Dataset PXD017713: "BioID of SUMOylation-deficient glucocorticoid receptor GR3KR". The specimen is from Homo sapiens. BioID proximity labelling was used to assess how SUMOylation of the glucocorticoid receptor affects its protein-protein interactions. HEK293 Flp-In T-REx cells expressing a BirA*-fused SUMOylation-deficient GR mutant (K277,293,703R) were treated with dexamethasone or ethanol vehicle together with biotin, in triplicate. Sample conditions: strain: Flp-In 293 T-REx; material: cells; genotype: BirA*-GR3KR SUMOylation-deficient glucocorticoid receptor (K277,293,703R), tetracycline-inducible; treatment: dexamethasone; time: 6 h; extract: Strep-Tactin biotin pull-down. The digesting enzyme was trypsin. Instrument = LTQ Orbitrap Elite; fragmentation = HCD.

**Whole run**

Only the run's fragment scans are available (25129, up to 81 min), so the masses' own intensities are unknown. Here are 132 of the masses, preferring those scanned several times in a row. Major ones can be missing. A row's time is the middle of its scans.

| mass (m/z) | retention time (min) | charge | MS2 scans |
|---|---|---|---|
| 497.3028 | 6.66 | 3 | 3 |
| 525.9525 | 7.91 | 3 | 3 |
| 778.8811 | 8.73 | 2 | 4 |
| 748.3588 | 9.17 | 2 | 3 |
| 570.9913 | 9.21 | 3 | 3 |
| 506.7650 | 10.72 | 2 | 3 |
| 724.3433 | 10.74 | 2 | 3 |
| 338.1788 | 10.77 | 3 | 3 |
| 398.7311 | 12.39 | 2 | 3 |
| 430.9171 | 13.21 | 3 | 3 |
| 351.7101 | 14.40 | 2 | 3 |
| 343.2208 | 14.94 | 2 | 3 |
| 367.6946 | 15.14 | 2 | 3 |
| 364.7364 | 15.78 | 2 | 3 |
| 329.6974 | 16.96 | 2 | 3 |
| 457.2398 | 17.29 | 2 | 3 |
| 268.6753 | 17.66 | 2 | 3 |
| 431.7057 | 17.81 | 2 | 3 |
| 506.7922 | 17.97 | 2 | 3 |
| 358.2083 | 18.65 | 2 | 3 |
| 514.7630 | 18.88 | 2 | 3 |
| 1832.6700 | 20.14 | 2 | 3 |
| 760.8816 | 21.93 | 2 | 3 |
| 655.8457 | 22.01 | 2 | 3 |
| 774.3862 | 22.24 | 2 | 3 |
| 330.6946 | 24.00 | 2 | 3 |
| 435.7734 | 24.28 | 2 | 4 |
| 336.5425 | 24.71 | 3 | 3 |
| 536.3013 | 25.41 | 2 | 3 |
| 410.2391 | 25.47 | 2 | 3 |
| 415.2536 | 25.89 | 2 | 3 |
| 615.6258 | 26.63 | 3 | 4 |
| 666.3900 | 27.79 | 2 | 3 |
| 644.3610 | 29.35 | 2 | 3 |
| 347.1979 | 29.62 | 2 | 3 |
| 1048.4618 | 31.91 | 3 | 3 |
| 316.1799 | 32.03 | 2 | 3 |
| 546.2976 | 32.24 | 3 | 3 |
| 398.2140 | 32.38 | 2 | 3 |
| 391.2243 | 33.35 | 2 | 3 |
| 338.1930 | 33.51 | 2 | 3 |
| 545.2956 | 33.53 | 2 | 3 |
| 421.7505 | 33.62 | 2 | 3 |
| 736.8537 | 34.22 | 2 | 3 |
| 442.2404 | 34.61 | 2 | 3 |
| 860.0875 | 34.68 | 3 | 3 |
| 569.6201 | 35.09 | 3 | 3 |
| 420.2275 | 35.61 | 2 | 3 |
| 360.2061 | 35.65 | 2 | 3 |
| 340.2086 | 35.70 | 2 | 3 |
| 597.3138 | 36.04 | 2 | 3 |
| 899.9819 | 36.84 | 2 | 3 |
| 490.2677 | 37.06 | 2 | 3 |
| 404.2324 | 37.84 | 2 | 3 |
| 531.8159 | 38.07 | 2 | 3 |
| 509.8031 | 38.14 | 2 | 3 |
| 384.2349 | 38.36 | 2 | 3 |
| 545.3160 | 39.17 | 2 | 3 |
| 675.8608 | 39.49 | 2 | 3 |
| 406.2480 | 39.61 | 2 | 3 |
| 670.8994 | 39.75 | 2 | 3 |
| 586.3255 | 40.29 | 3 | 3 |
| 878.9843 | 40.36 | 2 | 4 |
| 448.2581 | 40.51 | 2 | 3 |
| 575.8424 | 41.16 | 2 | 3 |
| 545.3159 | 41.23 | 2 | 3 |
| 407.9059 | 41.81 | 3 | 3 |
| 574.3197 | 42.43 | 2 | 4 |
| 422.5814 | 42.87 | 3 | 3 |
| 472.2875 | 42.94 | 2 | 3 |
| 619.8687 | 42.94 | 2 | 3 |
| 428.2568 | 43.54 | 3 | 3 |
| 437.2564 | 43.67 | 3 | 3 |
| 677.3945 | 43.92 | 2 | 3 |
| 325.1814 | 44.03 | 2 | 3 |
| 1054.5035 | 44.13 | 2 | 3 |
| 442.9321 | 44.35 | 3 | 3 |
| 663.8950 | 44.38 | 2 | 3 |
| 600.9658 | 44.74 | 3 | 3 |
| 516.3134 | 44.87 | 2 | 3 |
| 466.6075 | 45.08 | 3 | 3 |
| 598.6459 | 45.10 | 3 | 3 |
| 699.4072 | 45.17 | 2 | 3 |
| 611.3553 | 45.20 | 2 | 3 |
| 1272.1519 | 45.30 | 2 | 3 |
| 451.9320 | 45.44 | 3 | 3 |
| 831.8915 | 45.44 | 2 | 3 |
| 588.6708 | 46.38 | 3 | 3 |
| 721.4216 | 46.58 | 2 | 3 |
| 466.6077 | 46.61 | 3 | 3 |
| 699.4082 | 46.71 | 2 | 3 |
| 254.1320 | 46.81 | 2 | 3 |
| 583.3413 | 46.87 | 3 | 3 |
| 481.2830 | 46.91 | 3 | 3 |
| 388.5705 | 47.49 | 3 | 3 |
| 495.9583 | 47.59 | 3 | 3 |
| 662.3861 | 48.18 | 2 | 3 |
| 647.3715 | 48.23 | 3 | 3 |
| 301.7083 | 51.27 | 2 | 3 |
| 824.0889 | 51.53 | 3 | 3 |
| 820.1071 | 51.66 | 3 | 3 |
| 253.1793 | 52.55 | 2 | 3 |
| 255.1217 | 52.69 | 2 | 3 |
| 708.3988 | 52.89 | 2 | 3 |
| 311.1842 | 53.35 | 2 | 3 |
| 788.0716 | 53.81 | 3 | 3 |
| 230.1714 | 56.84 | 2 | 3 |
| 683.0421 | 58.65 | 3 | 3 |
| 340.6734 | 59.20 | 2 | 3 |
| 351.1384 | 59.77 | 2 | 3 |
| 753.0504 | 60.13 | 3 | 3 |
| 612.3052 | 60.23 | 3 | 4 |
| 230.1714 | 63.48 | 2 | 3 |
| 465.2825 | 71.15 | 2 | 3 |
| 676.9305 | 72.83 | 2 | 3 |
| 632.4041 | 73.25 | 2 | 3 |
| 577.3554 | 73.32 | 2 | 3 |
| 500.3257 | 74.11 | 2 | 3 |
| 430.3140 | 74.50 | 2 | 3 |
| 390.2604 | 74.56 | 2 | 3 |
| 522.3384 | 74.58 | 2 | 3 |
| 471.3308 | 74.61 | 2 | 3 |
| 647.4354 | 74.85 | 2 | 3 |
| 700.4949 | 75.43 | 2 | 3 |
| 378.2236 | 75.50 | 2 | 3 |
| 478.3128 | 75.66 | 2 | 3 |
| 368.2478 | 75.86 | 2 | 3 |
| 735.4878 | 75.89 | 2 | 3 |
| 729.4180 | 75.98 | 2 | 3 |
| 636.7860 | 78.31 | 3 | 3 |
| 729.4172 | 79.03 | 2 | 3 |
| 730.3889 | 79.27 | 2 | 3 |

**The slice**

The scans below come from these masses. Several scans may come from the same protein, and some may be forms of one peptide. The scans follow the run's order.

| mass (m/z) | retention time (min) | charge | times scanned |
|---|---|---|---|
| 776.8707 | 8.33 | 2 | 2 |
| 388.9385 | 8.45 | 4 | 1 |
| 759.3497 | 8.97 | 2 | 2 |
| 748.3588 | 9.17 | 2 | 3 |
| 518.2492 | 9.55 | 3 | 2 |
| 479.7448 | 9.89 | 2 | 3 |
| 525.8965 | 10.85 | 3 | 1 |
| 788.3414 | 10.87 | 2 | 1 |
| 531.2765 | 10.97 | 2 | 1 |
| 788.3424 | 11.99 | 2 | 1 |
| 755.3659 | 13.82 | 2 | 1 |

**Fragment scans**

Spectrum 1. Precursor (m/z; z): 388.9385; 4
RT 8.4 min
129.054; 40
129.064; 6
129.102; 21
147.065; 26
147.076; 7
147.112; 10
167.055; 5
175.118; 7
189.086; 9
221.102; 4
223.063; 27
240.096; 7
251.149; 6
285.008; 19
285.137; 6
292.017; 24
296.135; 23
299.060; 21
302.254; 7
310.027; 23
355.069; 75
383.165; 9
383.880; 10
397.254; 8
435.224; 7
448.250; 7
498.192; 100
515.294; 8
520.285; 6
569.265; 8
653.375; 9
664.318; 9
Labelled peaks: 498.19 b4; 296.14 b2; 129.10 y1-H2O; 147.11 y1; 383.17 b3; 653.38 y5; 397.25 y3; 435.22 y7 2+
Top hit: [Carbamidomethyl]-THSDVSSEQQHLK
Match confidence: weak, 50%
Runners-up: TH[Carbamidomethyl]SDVSSEQQHLK - very weak, 20%
Protein: Glucocorticoid receptor (NR3C1, P04150), if the peptide is right

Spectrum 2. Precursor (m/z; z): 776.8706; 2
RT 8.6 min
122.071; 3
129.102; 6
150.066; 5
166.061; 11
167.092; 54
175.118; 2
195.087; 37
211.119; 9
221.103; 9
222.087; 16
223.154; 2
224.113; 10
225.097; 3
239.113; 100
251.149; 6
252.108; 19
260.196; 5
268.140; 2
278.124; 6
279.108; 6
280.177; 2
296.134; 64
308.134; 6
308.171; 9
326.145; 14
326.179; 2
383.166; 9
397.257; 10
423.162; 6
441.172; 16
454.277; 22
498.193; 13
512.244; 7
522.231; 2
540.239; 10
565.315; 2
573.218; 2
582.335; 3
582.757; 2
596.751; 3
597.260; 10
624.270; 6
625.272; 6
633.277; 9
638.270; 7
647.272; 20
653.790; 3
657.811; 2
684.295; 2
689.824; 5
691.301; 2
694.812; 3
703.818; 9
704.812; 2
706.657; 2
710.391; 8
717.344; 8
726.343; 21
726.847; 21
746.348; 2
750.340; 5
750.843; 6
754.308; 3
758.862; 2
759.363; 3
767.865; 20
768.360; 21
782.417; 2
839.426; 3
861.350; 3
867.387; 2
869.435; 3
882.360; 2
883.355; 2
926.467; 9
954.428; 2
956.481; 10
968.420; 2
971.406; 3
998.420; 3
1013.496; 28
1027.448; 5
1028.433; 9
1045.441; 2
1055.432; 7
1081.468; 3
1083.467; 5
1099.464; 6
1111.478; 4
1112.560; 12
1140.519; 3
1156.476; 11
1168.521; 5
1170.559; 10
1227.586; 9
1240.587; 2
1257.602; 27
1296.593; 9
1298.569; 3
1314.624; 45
Labelled peaks: 239.11 b2; 1314.62 y11; 1013.50 y8; 454.28 y3; 768.36 precursor-NH3 2+; 726.85 y12 2+ isotope; 726.34 y12 2+; 767.87 precursor-H2O 2+; 647.27 b11 2+; 441.17 b4; 326.15 b3; 1112.56 y9; 540.24 b5; 1227.59 y10; 926.47 y7; 703.82 b12 2+; 211.12 a2; 308.17 int. H[Carbamidomethyl]L; 221.10 b2-H2O; 717.34 y12-H2O 2+; 710.39 y5; 638.27 b11-H2O 2+; 512.24 a5; 129.10 y1-H2O; 423.16 b4-H2O; 308.13 b3-H2O; 1099.46 b10; 260.20 y2; 694.81 b12-H2O 2+; 225.10 int. HS; 839.43 y6; 582.34 y4; 971.41 b9; 1081.47 b10-H2O; 565.32 y4-NH3; 657.81 y11 2+; 280.18 int. H[Carbamidomethyl]L-CO; 522.23 b5-H2O
Top hit: THSDVSSEQQH[Carbamidomethyl]LK
Match confidence: moderate, 75%
Protein: Glucocorticoid receptor (NR3C1, P04150), if the peptide is right

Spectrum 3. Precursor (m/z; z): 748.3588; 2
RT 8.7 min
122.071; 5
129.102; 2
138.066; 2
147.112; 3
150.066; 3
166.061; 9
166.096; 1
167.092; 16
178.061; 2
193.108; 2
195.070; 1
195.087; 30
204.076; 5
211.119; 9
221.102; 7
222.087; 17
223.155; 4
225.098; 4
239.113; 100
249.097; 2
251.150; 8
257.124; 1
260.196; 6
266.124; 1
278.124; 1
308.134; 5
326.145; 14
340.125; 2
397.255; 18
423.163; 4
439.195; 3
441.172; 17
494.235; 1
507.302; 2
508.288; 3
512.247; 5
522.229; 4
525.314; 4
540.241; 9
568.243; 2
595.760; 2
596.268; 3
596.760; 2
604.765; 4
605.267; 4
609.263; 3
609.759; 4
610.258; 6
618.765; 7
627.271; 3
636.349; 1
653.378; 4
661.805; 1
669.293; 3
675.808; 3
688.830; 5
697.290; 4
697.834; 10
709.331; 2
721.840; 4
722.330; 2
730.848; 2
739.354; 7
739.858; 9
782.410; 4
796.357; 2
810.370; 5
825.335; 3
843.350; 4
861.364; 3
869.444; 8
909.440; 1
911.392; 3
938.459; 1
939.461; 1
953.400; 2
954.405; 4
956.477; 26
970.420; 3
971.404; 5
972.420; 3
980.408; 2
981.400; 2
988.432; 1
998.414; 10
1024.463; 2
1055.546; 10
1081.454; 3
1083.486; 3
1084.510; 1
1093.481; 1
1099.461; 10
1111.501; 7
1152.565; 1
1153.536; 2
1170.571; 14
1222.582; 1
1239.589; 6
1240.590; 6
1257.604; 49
Labelled peaks: 239.11 b2; 1257.60 y11; 956.48 y8; 397.26 y3; 441.17 b4; 1170.57 y10; 326.15 b3; 1055.55 y9; 1099.46 b10; 697.83 y12 2+; 739.86 precursor-H2O 2+ isotope; 211.12 a2; 540.24 b5; 869.44 y7; 251.15 int. HL; 739.35 precursor-H2O 2+; 221.10 b2-H2O; 618.77 b11 2+; 260.20 y2; 1240.59 y11-H2O isotope; 1239.59 y11-H2O; 971.40 b9; 688.83 y12-H2O 2+; 512.25 a5; 308.13 b3-H2O; 225.10 int. HS; 782.41 y6; 525.31 y4; 653.38 y5; 843.35 b8; 223.16 int. HL-CO; 423.16 b4-H2O; 522.23 b5-H2O; 609.76 b11-H2O 2+; 508.29 y4-NH3; 609.26 b6-H2O; 1081.45 b10-H2O; 627.27 b6; 825.34 b8-H2O; 147.11 y1; 439.20 int. HSDV; 953.40 b9-H2O; 129.10 y1-H2O; 507.30 y4-H2O; 340.13 int. HSD; 1153.54 y10-NH3; 266.12 int. QH; 257.12 int. QQ; 939.46 y8-H2O isotope; 1152.57 y10-H2O; 938.46 y8-H2O; 636.35 y5-NH3
Top hit: THSDVSSEQQHLK
Match confidence: very strong, 99%
Protein: Glucocorticoid receptor (NR3C1, P04150)

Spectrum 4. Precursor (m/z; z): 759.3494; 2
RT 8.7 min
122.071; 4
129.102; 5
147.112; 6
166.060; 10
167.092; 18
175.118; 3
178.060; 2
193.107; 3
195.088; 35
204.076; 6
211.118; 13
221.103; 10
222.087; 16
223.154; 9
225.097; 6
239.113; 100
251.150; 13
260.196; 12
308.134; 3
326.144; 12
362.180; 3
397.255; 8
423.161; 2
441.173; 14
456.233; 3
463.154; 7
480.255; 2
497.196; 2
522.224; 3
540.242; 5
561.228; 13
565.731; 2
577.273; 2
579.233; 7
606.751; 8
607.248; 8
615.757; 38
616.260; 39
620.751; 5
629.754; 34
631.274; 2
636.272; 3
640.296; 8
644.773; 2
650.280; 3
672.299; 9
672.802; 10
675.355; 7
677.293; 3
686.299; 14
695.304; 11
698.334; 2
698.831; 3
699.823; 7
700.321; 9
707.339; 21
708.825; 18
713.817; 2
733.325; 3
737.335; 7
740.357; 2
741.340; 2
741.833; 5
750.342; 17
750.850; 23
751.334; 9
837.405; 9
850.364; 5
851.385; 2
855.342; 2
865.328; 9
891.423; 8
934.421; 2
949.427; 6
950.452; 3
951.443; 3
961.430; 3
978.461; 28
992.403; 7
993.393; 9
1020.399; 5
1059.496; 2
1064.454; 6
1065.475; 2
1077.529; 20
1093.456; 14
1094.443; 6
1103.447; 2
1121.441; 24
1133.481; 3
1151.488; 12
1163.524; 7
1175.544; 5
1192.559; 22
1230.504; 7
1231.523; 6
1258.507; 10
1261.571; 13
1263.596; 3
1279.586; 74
Relative to scan 3, the neutral mass is about 21.98 Da heavier. The peaks in common include scan 3's b2, b3, b4, b5, y1, y2 and y3. Moved by the same mass, divided by the ion's charge: scan 3's b8 to 865.33, b9 to 993.39, b10 to 1121.44, b11 2+ to 629.75, y7 to 891.42.
Labelled peaks: 239.11 b2; 1279.59 y11; 629.75 b11 2+; 978.46 y8; 1121.44 b10; 750.85 precursor-H2O 2+ isotope; 1192.56 y10; 1077.53 y9; 708.83 y12 2+; 750.34 precursor-H2O 2+; 441.17 b4; 1093.46 a10; 686.30 b12 2+; 211.12 a2; 561.23 b10 2+; 1261.57 y11-H2O; 251.15 int. HL; 260.20 y2; 326.14 b3; 1258.51 b11; 221.10 b2-H2O; 700.32 y12-NH3 2+; 993.39 b9; 223.15 int. HL-CO; 865.33 b8; 397.26 y3; 640.30 y11 2+; 891.42 y7; 1230.50 a11; 699.82 y12-H2O 2+; 147.11 y1; 225.10 int. HS; 620.75 b11-H2O 2+; 1175.54 y10-NH3; 540.24 b5; 129.10 y1-H2O; 677.29 b12-H2O 2+; 308.13 b3-H2O; 522.22 b5-H2O; 961.43 y8-NH3; 497.20 b9 2+; 423.16 b4-H2O; 1103.45 b10-H2O
Top hit: THSDVSSEQQHLK plus a sodium ion in place of a proton (+21.982 Da), site not determined
Match confidence: strong, 90%
Protein: Glucocorticoid receptor (NR3C1, P04150)

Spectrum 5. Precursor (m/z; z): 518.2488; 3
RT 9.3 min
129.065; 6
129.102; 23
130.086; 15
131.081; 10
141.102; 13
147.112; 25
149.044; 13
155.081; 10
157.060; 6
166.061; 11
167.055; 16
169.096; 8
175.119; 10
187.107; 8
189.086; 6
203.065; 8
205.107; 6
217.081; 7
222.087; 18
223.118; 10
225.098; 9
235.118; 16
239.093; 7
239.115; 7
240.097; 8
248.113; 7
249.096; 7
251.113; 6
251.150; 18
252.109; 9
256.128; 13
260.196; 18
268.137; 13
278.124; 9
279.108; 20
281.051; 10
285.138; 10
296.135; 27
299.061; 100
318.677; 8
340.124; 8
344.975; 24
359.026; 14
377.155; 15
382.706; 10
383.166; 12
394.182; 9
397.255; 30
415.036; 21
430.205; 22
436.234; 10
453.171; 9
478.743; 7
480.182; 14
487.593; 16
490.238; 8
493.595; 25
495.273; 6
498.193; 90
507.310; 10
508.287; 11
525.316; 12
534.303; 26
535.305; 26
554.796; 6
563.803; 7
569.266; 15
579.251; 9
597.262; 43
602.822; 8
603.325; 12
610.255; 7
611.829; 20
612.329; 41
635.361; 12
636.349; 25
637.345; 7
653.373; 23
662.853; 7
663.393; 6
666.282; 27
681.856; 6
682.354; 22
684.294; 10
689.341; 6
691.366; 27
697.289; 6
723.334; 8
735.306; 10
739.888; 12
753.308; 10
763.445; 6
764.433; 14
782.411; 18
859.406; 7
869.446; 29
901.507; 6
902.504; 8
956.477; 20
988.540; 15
Against scan 3, the neutral mass is about 57.02 Da heavier. The peaks in common include scan 3's y1, y2, y3, y4, y5, y6, y7 and y8. Moved by the same mass: that scan's b2 to 296.14, b3 to 383.17, b4 to 498.19, b5 to 597.26, b6 to 684.29.
Labelled peaks: 498.19 b4; 597.26 b5; 397.26 y3; 869.45 y7; 296.14 b2; 666.28 b6-H2O; 636.35 y5-NH3; 147.11 y1; 129.10 y1-H2O; 653.37 y5; 956.48 y8; 782.41 y6; 260.20 y2; 569.27 a5; 130.09 y1-NH3; 480.18 b4-H2O; 268.14 a2; 383.17 b3; 525.32 y4; 508.29 y4-NH3; 753.31 b7-H2O; 131.08 a1; 382.71 y6-H2O 2+; 684.29 b6; 394.18 int. QQH; 278.12 b2-H2O; 579.25 b5-H2O; 340.12 int. HSD; 318.68 y5-NH3 2+; 478.74 y8 2+
Top hit: [Carbamidomethyl]-THSDVSSEQQHLK
Match confidence: weak, 60%
Runners-up: TH[Carbamidomethyl]SDVSSEQQHLK - very weak, 15%
Protein: Glucocorticoid receptor (NR3C1, P04150), if the peptide is right

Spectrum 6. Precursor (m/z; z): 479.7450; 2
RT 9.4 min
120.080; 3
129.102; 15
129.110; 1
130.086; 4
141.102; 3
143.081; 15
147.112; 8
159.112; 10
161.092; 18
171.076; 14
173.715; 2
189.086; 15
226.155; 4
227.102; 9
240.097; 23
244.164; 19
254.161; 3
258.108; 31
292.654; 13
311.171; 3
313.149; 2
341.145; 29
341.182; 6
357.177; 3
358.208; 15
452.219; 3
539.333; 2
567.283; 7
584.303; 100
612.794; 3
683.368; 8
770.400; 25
Labelled peaks: 584.30 y5; 258.11 b3-H2O; 341.15 int. PEN; 770.40 y7; 244.16 y2; 161.09 a2; 358.21 y3; 129.10 y1-H2O; 189.09 b2; 171.08 b2-H2O; 292.65 y5 2+; 227.10 int. PE; 147.11 y1; 683.37 y6; 341.18 y3-NH3; 130.09 y1-NH3; 226.16 y2-H2O; 357.18 b4-H2O
Top hit: STSVPENPK
Match confidence: very strong, 99%
Protein: Glucocorticoid receptor (NR3C1, P04150)

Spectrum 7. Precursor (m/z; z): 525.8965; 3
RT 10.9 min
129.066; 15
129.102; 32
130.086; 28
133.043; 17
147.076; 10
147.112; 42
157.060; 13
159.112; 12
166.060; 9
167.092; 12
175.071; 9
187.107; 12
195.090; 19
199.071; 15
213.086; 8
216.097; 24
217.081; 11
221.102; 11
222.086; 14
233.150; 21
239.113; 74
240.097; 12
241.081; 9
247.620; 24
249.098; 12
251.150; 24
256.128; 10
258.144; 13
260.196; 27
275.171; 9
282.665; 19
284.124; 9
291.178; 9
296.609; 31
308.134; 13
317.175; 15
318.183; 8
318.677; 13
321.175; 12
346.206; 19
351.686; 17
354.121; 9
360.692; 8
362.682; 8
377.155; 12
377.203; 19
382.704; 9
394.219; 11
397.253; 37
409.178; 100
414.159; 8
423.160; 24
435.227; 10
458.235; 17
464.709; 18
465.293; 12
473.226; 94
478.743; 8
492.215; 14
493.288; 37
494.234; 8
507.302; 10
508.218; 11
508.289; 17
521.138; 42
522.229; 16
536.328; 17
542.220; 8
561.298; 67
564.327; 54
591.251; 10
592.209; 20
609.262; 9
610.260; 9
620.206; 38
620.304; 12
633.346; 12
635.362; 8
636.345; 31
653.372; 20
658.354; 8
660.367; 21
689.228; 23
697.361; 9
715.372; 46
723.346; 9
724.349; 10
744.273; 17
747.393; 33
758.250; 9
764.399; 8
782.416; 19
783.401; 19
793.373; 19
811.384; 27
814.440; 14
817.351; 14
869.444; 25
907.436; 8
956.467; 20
Relative to scan 3, this peptide measures about 79.96 Da heavier. Shared peaks include scan 3's b2, y1, y2, y3, y5, y6 and y7. Shifted by that mass: scan 3's b4 to 521.14, b5 to 620.21.
Labelled peaks: 239.11 b2; 521.14 b4; 147.11 y1; 620.21 b5; 397.25 y3; 129.10 y1-H2O; 636.35 y5-NH3; 130.09 y1-NH3; 260.20 y2; 869.44 y7; 423.16 b4-H3PO4; 689.23 b6-H2O; 653.37 y5; 592.21 a5; 782.42 y6; 508.29 y4-NH3; 522.23 b5-H3PO4; 492.22 y12 3+; 308.13 b3-H3PO4; 318.68 y5-NH3 2+; 620.30 y11-H3PO4 2+; 221.10 b2-H2O; 435.23 y7 2+; 507.30 y4-H2O; 382.70 y6-H2O 2+; 609.26 b6-H3PO4; 354.12 b6 2+; 478.74 y8 2+; 764.40 y6-H2O
Top hit: THS[Phospho]DVSSEQQHLK
Match confidence: very strong, 99%
Protein: Glucocorticoid receptor (NR3C1, P04150)

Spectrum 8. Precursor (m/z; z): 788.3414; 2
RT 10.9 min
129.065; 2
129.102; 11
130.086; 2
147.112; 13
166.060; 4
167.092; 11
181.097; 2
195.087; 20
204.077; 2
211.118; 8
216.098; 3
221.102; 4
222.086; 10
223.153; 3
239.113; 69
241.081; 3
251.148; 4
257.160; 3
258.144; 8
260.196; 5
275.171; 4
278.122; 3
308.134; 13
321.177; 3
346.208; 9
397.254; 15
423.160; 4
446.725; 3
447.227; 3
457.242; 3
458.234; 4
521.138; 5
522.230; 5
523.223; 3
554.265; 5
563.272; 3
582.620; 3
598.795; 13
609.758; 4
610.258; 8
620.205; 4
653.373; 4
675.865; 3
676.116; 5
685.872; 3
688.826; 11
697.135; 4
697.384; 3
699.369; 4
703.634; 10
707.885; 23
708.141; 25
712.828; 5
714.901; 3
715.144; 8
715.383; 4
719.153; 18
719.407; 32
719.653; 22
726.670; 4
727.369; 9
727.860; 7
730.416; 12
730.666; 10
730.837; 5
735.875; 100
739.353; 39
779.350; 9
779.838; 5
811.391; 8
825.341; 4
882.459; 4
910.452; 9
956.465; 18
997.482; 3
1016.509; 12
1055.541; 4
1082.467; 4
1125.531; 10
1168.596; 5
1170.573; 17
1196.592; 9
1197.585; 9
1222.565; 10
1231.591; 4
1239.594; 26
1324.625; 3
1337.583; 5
The same neutral mass as scan 7, in a different charge state and at about the same time. Recurring here: scan 7's b2, b4, b5, y1, y2, y3 and y5.
Labelled peaks: 239.11 b2; 739.35 precursor-H3PO4 2+; 1239.59 y11-H3PO4; 1170.57 y10; 397.25 y3; 308.13 b3-H3PO4; 147.11 y1; 129.10 y1-H2O; 688.83 y12-H3PO4 2+; 211.12 a2; 522.23 b5-H3PO4; 1337.58 y11; 521.14 b4; 260.20 y2; 620.21 b5; 825.34 b8-H3PO4; 653.37 y5; 609.76 b11-H3PO4 2+; 1055.54 y9; 423.16 b4-H3PO4; 221.10 b2-H2O; 523.22 int. EQQH; 130.09 y1-NH3
Top hit: THS[Phospho]DVSSEQQHLK
Match confidence: very strong, 99%
Protein: Glucocorticoid receptor (NR3C1, P04150)

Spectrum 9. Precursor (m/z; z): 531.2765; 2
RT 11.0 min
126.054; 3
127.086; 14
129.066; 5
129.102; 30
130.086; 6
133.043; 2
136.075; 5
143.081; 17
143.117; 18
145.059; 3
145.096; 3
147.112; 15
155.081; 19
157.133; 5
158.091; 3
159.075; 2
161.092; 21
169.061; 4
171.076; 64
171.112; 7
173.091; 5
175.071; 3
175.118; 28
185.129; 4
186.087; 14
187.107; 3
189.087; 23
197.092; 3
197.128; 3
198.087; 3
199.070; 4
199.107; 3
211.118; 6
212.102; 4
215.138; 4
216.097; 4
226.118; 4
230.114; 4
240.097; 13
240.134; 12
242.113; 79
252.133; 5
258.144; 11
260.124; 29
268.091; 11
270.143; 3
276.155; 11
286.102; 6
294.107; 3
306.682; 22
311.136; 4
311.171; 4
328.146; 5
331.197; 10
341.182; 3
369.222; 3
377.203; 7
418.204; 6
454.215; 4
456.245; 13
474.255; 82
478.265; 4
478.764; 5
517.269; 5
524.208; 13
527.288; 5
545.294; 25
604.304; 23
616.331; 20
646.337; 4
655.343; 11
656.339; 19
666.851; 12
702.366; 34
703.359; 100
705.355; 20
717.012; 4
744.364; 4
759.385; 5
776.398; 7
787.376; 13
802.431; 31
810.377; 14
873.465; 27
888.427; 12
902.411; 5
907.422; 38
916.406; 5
Labelled peaks: 703.36 y7; 474.26 y4; 242.11 b3-H2O; 171.08 b2-H2O; 802.43 y8; 129.10 y1-H2O; 260.12 b3; 873.47 y9; 545.29 y5; 189.09 b2; 161.09 a2; 616.33 y6; 155.08 int. TA-H2O; 143.12 int. AV-CO; 143.08 int. AA; 147.11 y1; 456.25 y4-H2O; 240.13 int. AAP; 276.16 y2; 258.14 y2-H2O; 377.20 y3; 171.11 int. AV; 130.09 y1-NH3; 527.29 y5-H2O; 252.13 int. APT-H2O; 173.09 int. TA; 230.11 int. SAA; 212.10 int. SAA-H2O; 341.18 b4-H2O; 270.14 int. APT; 199.11 int. PT; 145.10 int. TA-CO; 187.11 int. VS; 159.08 int. SA
Top hit: STAVSAAPTEK
Match confidence: very strong, 99%
Protein: Glucocorticoid receptor (NR3C1, P04150)

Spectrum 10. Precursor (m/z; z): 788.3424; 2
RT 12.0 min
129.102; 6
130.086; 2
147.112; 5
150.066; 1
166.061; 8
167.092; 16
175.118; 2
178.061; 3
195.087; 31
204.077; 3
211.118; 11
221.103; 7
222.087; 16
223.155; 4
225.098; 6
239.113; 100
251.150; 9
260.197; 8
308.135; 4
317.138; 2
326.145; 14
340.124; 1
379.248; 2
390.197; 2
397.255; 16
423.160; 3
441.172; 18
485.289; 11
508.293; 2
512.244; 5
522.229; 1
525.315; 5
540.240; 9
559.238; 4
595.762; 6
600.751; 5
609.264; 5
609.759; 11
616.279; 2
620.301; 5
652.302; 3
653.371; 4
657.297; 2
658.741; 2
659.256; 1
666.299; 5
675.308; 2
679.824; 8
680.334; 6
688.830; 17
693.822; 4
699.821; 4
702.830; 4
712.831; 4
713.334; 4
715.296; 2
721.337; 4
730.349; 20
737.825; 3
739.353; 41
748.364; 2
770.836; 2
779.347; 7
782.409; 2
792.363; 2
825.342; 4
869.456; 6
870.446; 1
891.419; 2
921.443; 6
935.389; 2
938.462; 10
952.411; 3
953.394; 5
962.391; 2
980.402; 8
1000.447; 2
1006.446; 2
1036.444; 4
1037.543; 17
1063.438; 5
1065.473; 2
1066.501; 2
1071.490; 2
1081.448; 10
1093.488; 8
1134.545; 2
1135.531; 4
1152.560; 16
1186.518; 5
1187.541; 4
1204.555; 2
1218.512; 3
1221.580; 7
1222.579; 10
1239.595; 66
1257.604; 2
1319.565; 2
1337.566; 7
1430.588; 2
Same precursor as scan 8. A modification may sit on another residue here, which would move the fragments between the two sites. Recurring here: scan 8's b2, y1, y2, y3, y5 and y11.
Labelled peaks: 239.11 b2; 1239.60 y11-H3PO4; 739.35 precursor-H3PO4 2+; 441.17 b4; 1037.54 y9-H3PO4; 688.83 y12-H3PO4 2+; 397.26 y3; 1152.56 y10-H3PO4; 326.15 b3; 211.12 a2; 609.76 b11-H3PO4 2+; 1081.45 b10-H3PO4; 938.46 y8-H3PO4; 251.15 int. HL; 540.24 b5; 260.20 y2; 1337.57 y11; 221.10 b2-H2O; 779.35 precursor-H2O 2+; 129.10 y1-H2O; 869.46 y7; 225.10 int. HS; 147.11 y1; 953.39 b9-H3PO4; 525.32 y4; 620.30 y11-H3PO4 2+; 512.24 a5; 609.26 b6-H3PO4; 666.30 b12-H3PO4 2+; 223.16 int. HL-CO; 653.37 y5; 1036.44 y8; 308.14 b3-H2O; 825.34 b8-H3PO4; 423.16 b4-H2O; 737.83 y12 2+; 1218.51 b11-H3PO4; 658.74 b11 2+; 715.30 b12 2+; 782.41 y6; 130.09 y1-NH3; 508.29 y4-NH3; 1319.57 y11-H2O; 379.25 y3-H2O; 340.12 int. HSD; 522.23 b5-H2O
Top hit: THSDVS[Phospho]SEQQHLK
Match confidence: strong, 95%
Runners-up: THSDVSS[Phospho]EQQHLK - very weak, 5%
Protein: Glucocorticoid receptor (NR3C1, P04150)

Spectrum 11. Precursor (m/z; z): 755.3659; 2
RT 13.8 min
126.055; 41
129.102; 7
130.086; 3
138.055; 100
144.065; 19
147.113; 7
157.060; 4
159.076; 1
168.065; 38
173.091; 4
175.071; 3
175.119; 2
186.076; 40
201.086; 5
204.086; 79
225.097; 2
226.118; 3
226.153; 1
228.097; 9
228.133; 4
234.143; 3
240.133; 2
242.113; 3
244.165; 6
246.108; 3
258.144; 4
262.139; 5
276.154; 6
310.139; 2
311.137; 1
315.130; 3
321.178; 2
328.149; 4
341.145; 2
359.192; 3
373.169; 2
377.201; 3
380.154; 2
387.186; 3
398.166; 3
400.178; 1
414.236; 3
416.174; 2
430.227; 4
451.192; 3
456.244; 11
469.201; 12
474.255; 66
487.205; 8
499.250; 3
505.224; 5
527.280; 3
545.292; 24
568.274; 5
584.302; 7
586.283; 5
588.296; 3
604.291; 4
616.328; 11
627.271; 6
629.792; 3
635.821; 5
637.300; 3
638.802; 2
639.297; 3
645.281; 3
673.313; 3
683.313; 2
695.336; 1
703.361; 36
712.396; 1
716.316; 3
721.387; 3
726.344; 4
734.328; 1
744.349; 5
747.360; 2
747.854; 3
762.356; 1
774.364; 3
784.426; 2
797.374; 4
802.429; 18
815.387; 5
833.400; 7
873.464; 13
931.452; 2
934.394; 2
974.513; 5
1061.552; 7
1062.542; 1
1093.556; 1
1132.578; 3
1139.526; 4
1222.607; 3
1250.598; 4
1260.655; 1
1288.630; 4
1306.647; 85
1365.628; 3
Labelled peaks: 138.06 HexNAc fragment oxonium; 1306.65 Y0; 204.09 HexNAc oxonium; 474.26 y4; 186.08 HexNAc-H2O oxonium; 168.07 HexNAc-2H2O oxonium; 703.36 y7; 545.29 y5; 144.07 HexNAc fragment oxonium; 802.43 y8; 873.46 y9; 616.33 y6; 456.24 y4-H2O; 228.10 b3-H2O; 833.40 b10; 129.10 y1-H2O; 1061.55 y11; 147.11 y1; 276.15 y2; 974.51 y10; 744.35 b9-H2O; 505.22 b6; 815.39 b10-H2O; 586.28 b7-H2O; 258.14 y2-H2O; 328.15 int. PTE; 173.09 int. TA; 604.29 b7; 157.06 b2-H2O; 377.20 y3; 527.28 y5-H2O; 175.07 b2; 246.11 b3; 359.19 y3-H2O; 130.09 y1-NH3; 673.31 b8-H2O; 1132.58 y12; 315.13 b4-H2O; 310.14 int. PTE-H2O; 416.17 b5-H2O; 240.13 int. AAP; 159.08 int. SA; 762.36 b9
Top hit: SSASTAVSAAPTEK, carrying O-linked sugar of composition HexNAc1 (+203.079 Da) at an undetermined site
Match confidence: strong, 90%
Protein: Glucocorticoid receptor (NR3C1, P04150)

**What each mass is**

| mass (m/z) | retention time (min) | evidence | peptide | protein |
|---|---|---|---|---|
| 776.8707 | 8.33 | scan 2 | THSDVSSEQQH[Carbamidomethyl]LK (uncertain) | NR3C1, if the peptide is right |
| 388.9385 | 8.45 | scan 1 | [Carbamidomethyl]-THSDVSSEQQHLK (uncertain) | NR3C1, if the peptide is right |
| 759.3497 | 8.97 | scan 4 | THSDVSSEQQHLK, carrying a sodium ion in place of a proton (+21.982 Da) at an undetermined site | NR3C1 |
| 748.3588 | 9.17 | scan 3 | THSDVSSEQQHLK | NR3C1 |
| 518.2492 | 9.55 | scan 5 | [Carbamidomethyl]-THSDVSSEQQHLK (uncertain) | NR3C1, if the peptide is right |
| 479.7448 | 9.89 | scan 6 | STSVPENPK | NR3C1 |
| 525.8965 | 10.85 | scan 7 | THS[Phospho]DVSSEQQHLK | NR3C1 |
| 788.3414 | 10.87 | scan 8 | THS[Phospho]DVSSEQQHLK | NR3C1 |
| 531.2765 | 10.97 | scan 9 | STAVSAAPTEK | NR3C1 |
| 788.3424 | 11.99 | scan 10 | THSDVS[Phospho]SEQQHLK (site uncertain) | NR3C1 |
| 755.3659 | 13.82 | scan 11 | SSASTAVSAAPTEK with O-linked sugar of composition HexNAc1 (+203.079 Da) (unlocalised) | NR3C1 |

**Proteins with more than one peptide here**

- Scans 3, 4, 6, 7, 8, 9, 10 and 11: 4 peptides of Glucocorticoid receptor (NR3C1, P04150). These scans cover residues 132-154 and 159-171 of its 777 residues. Scans 1, 2 and 5 may belong here too.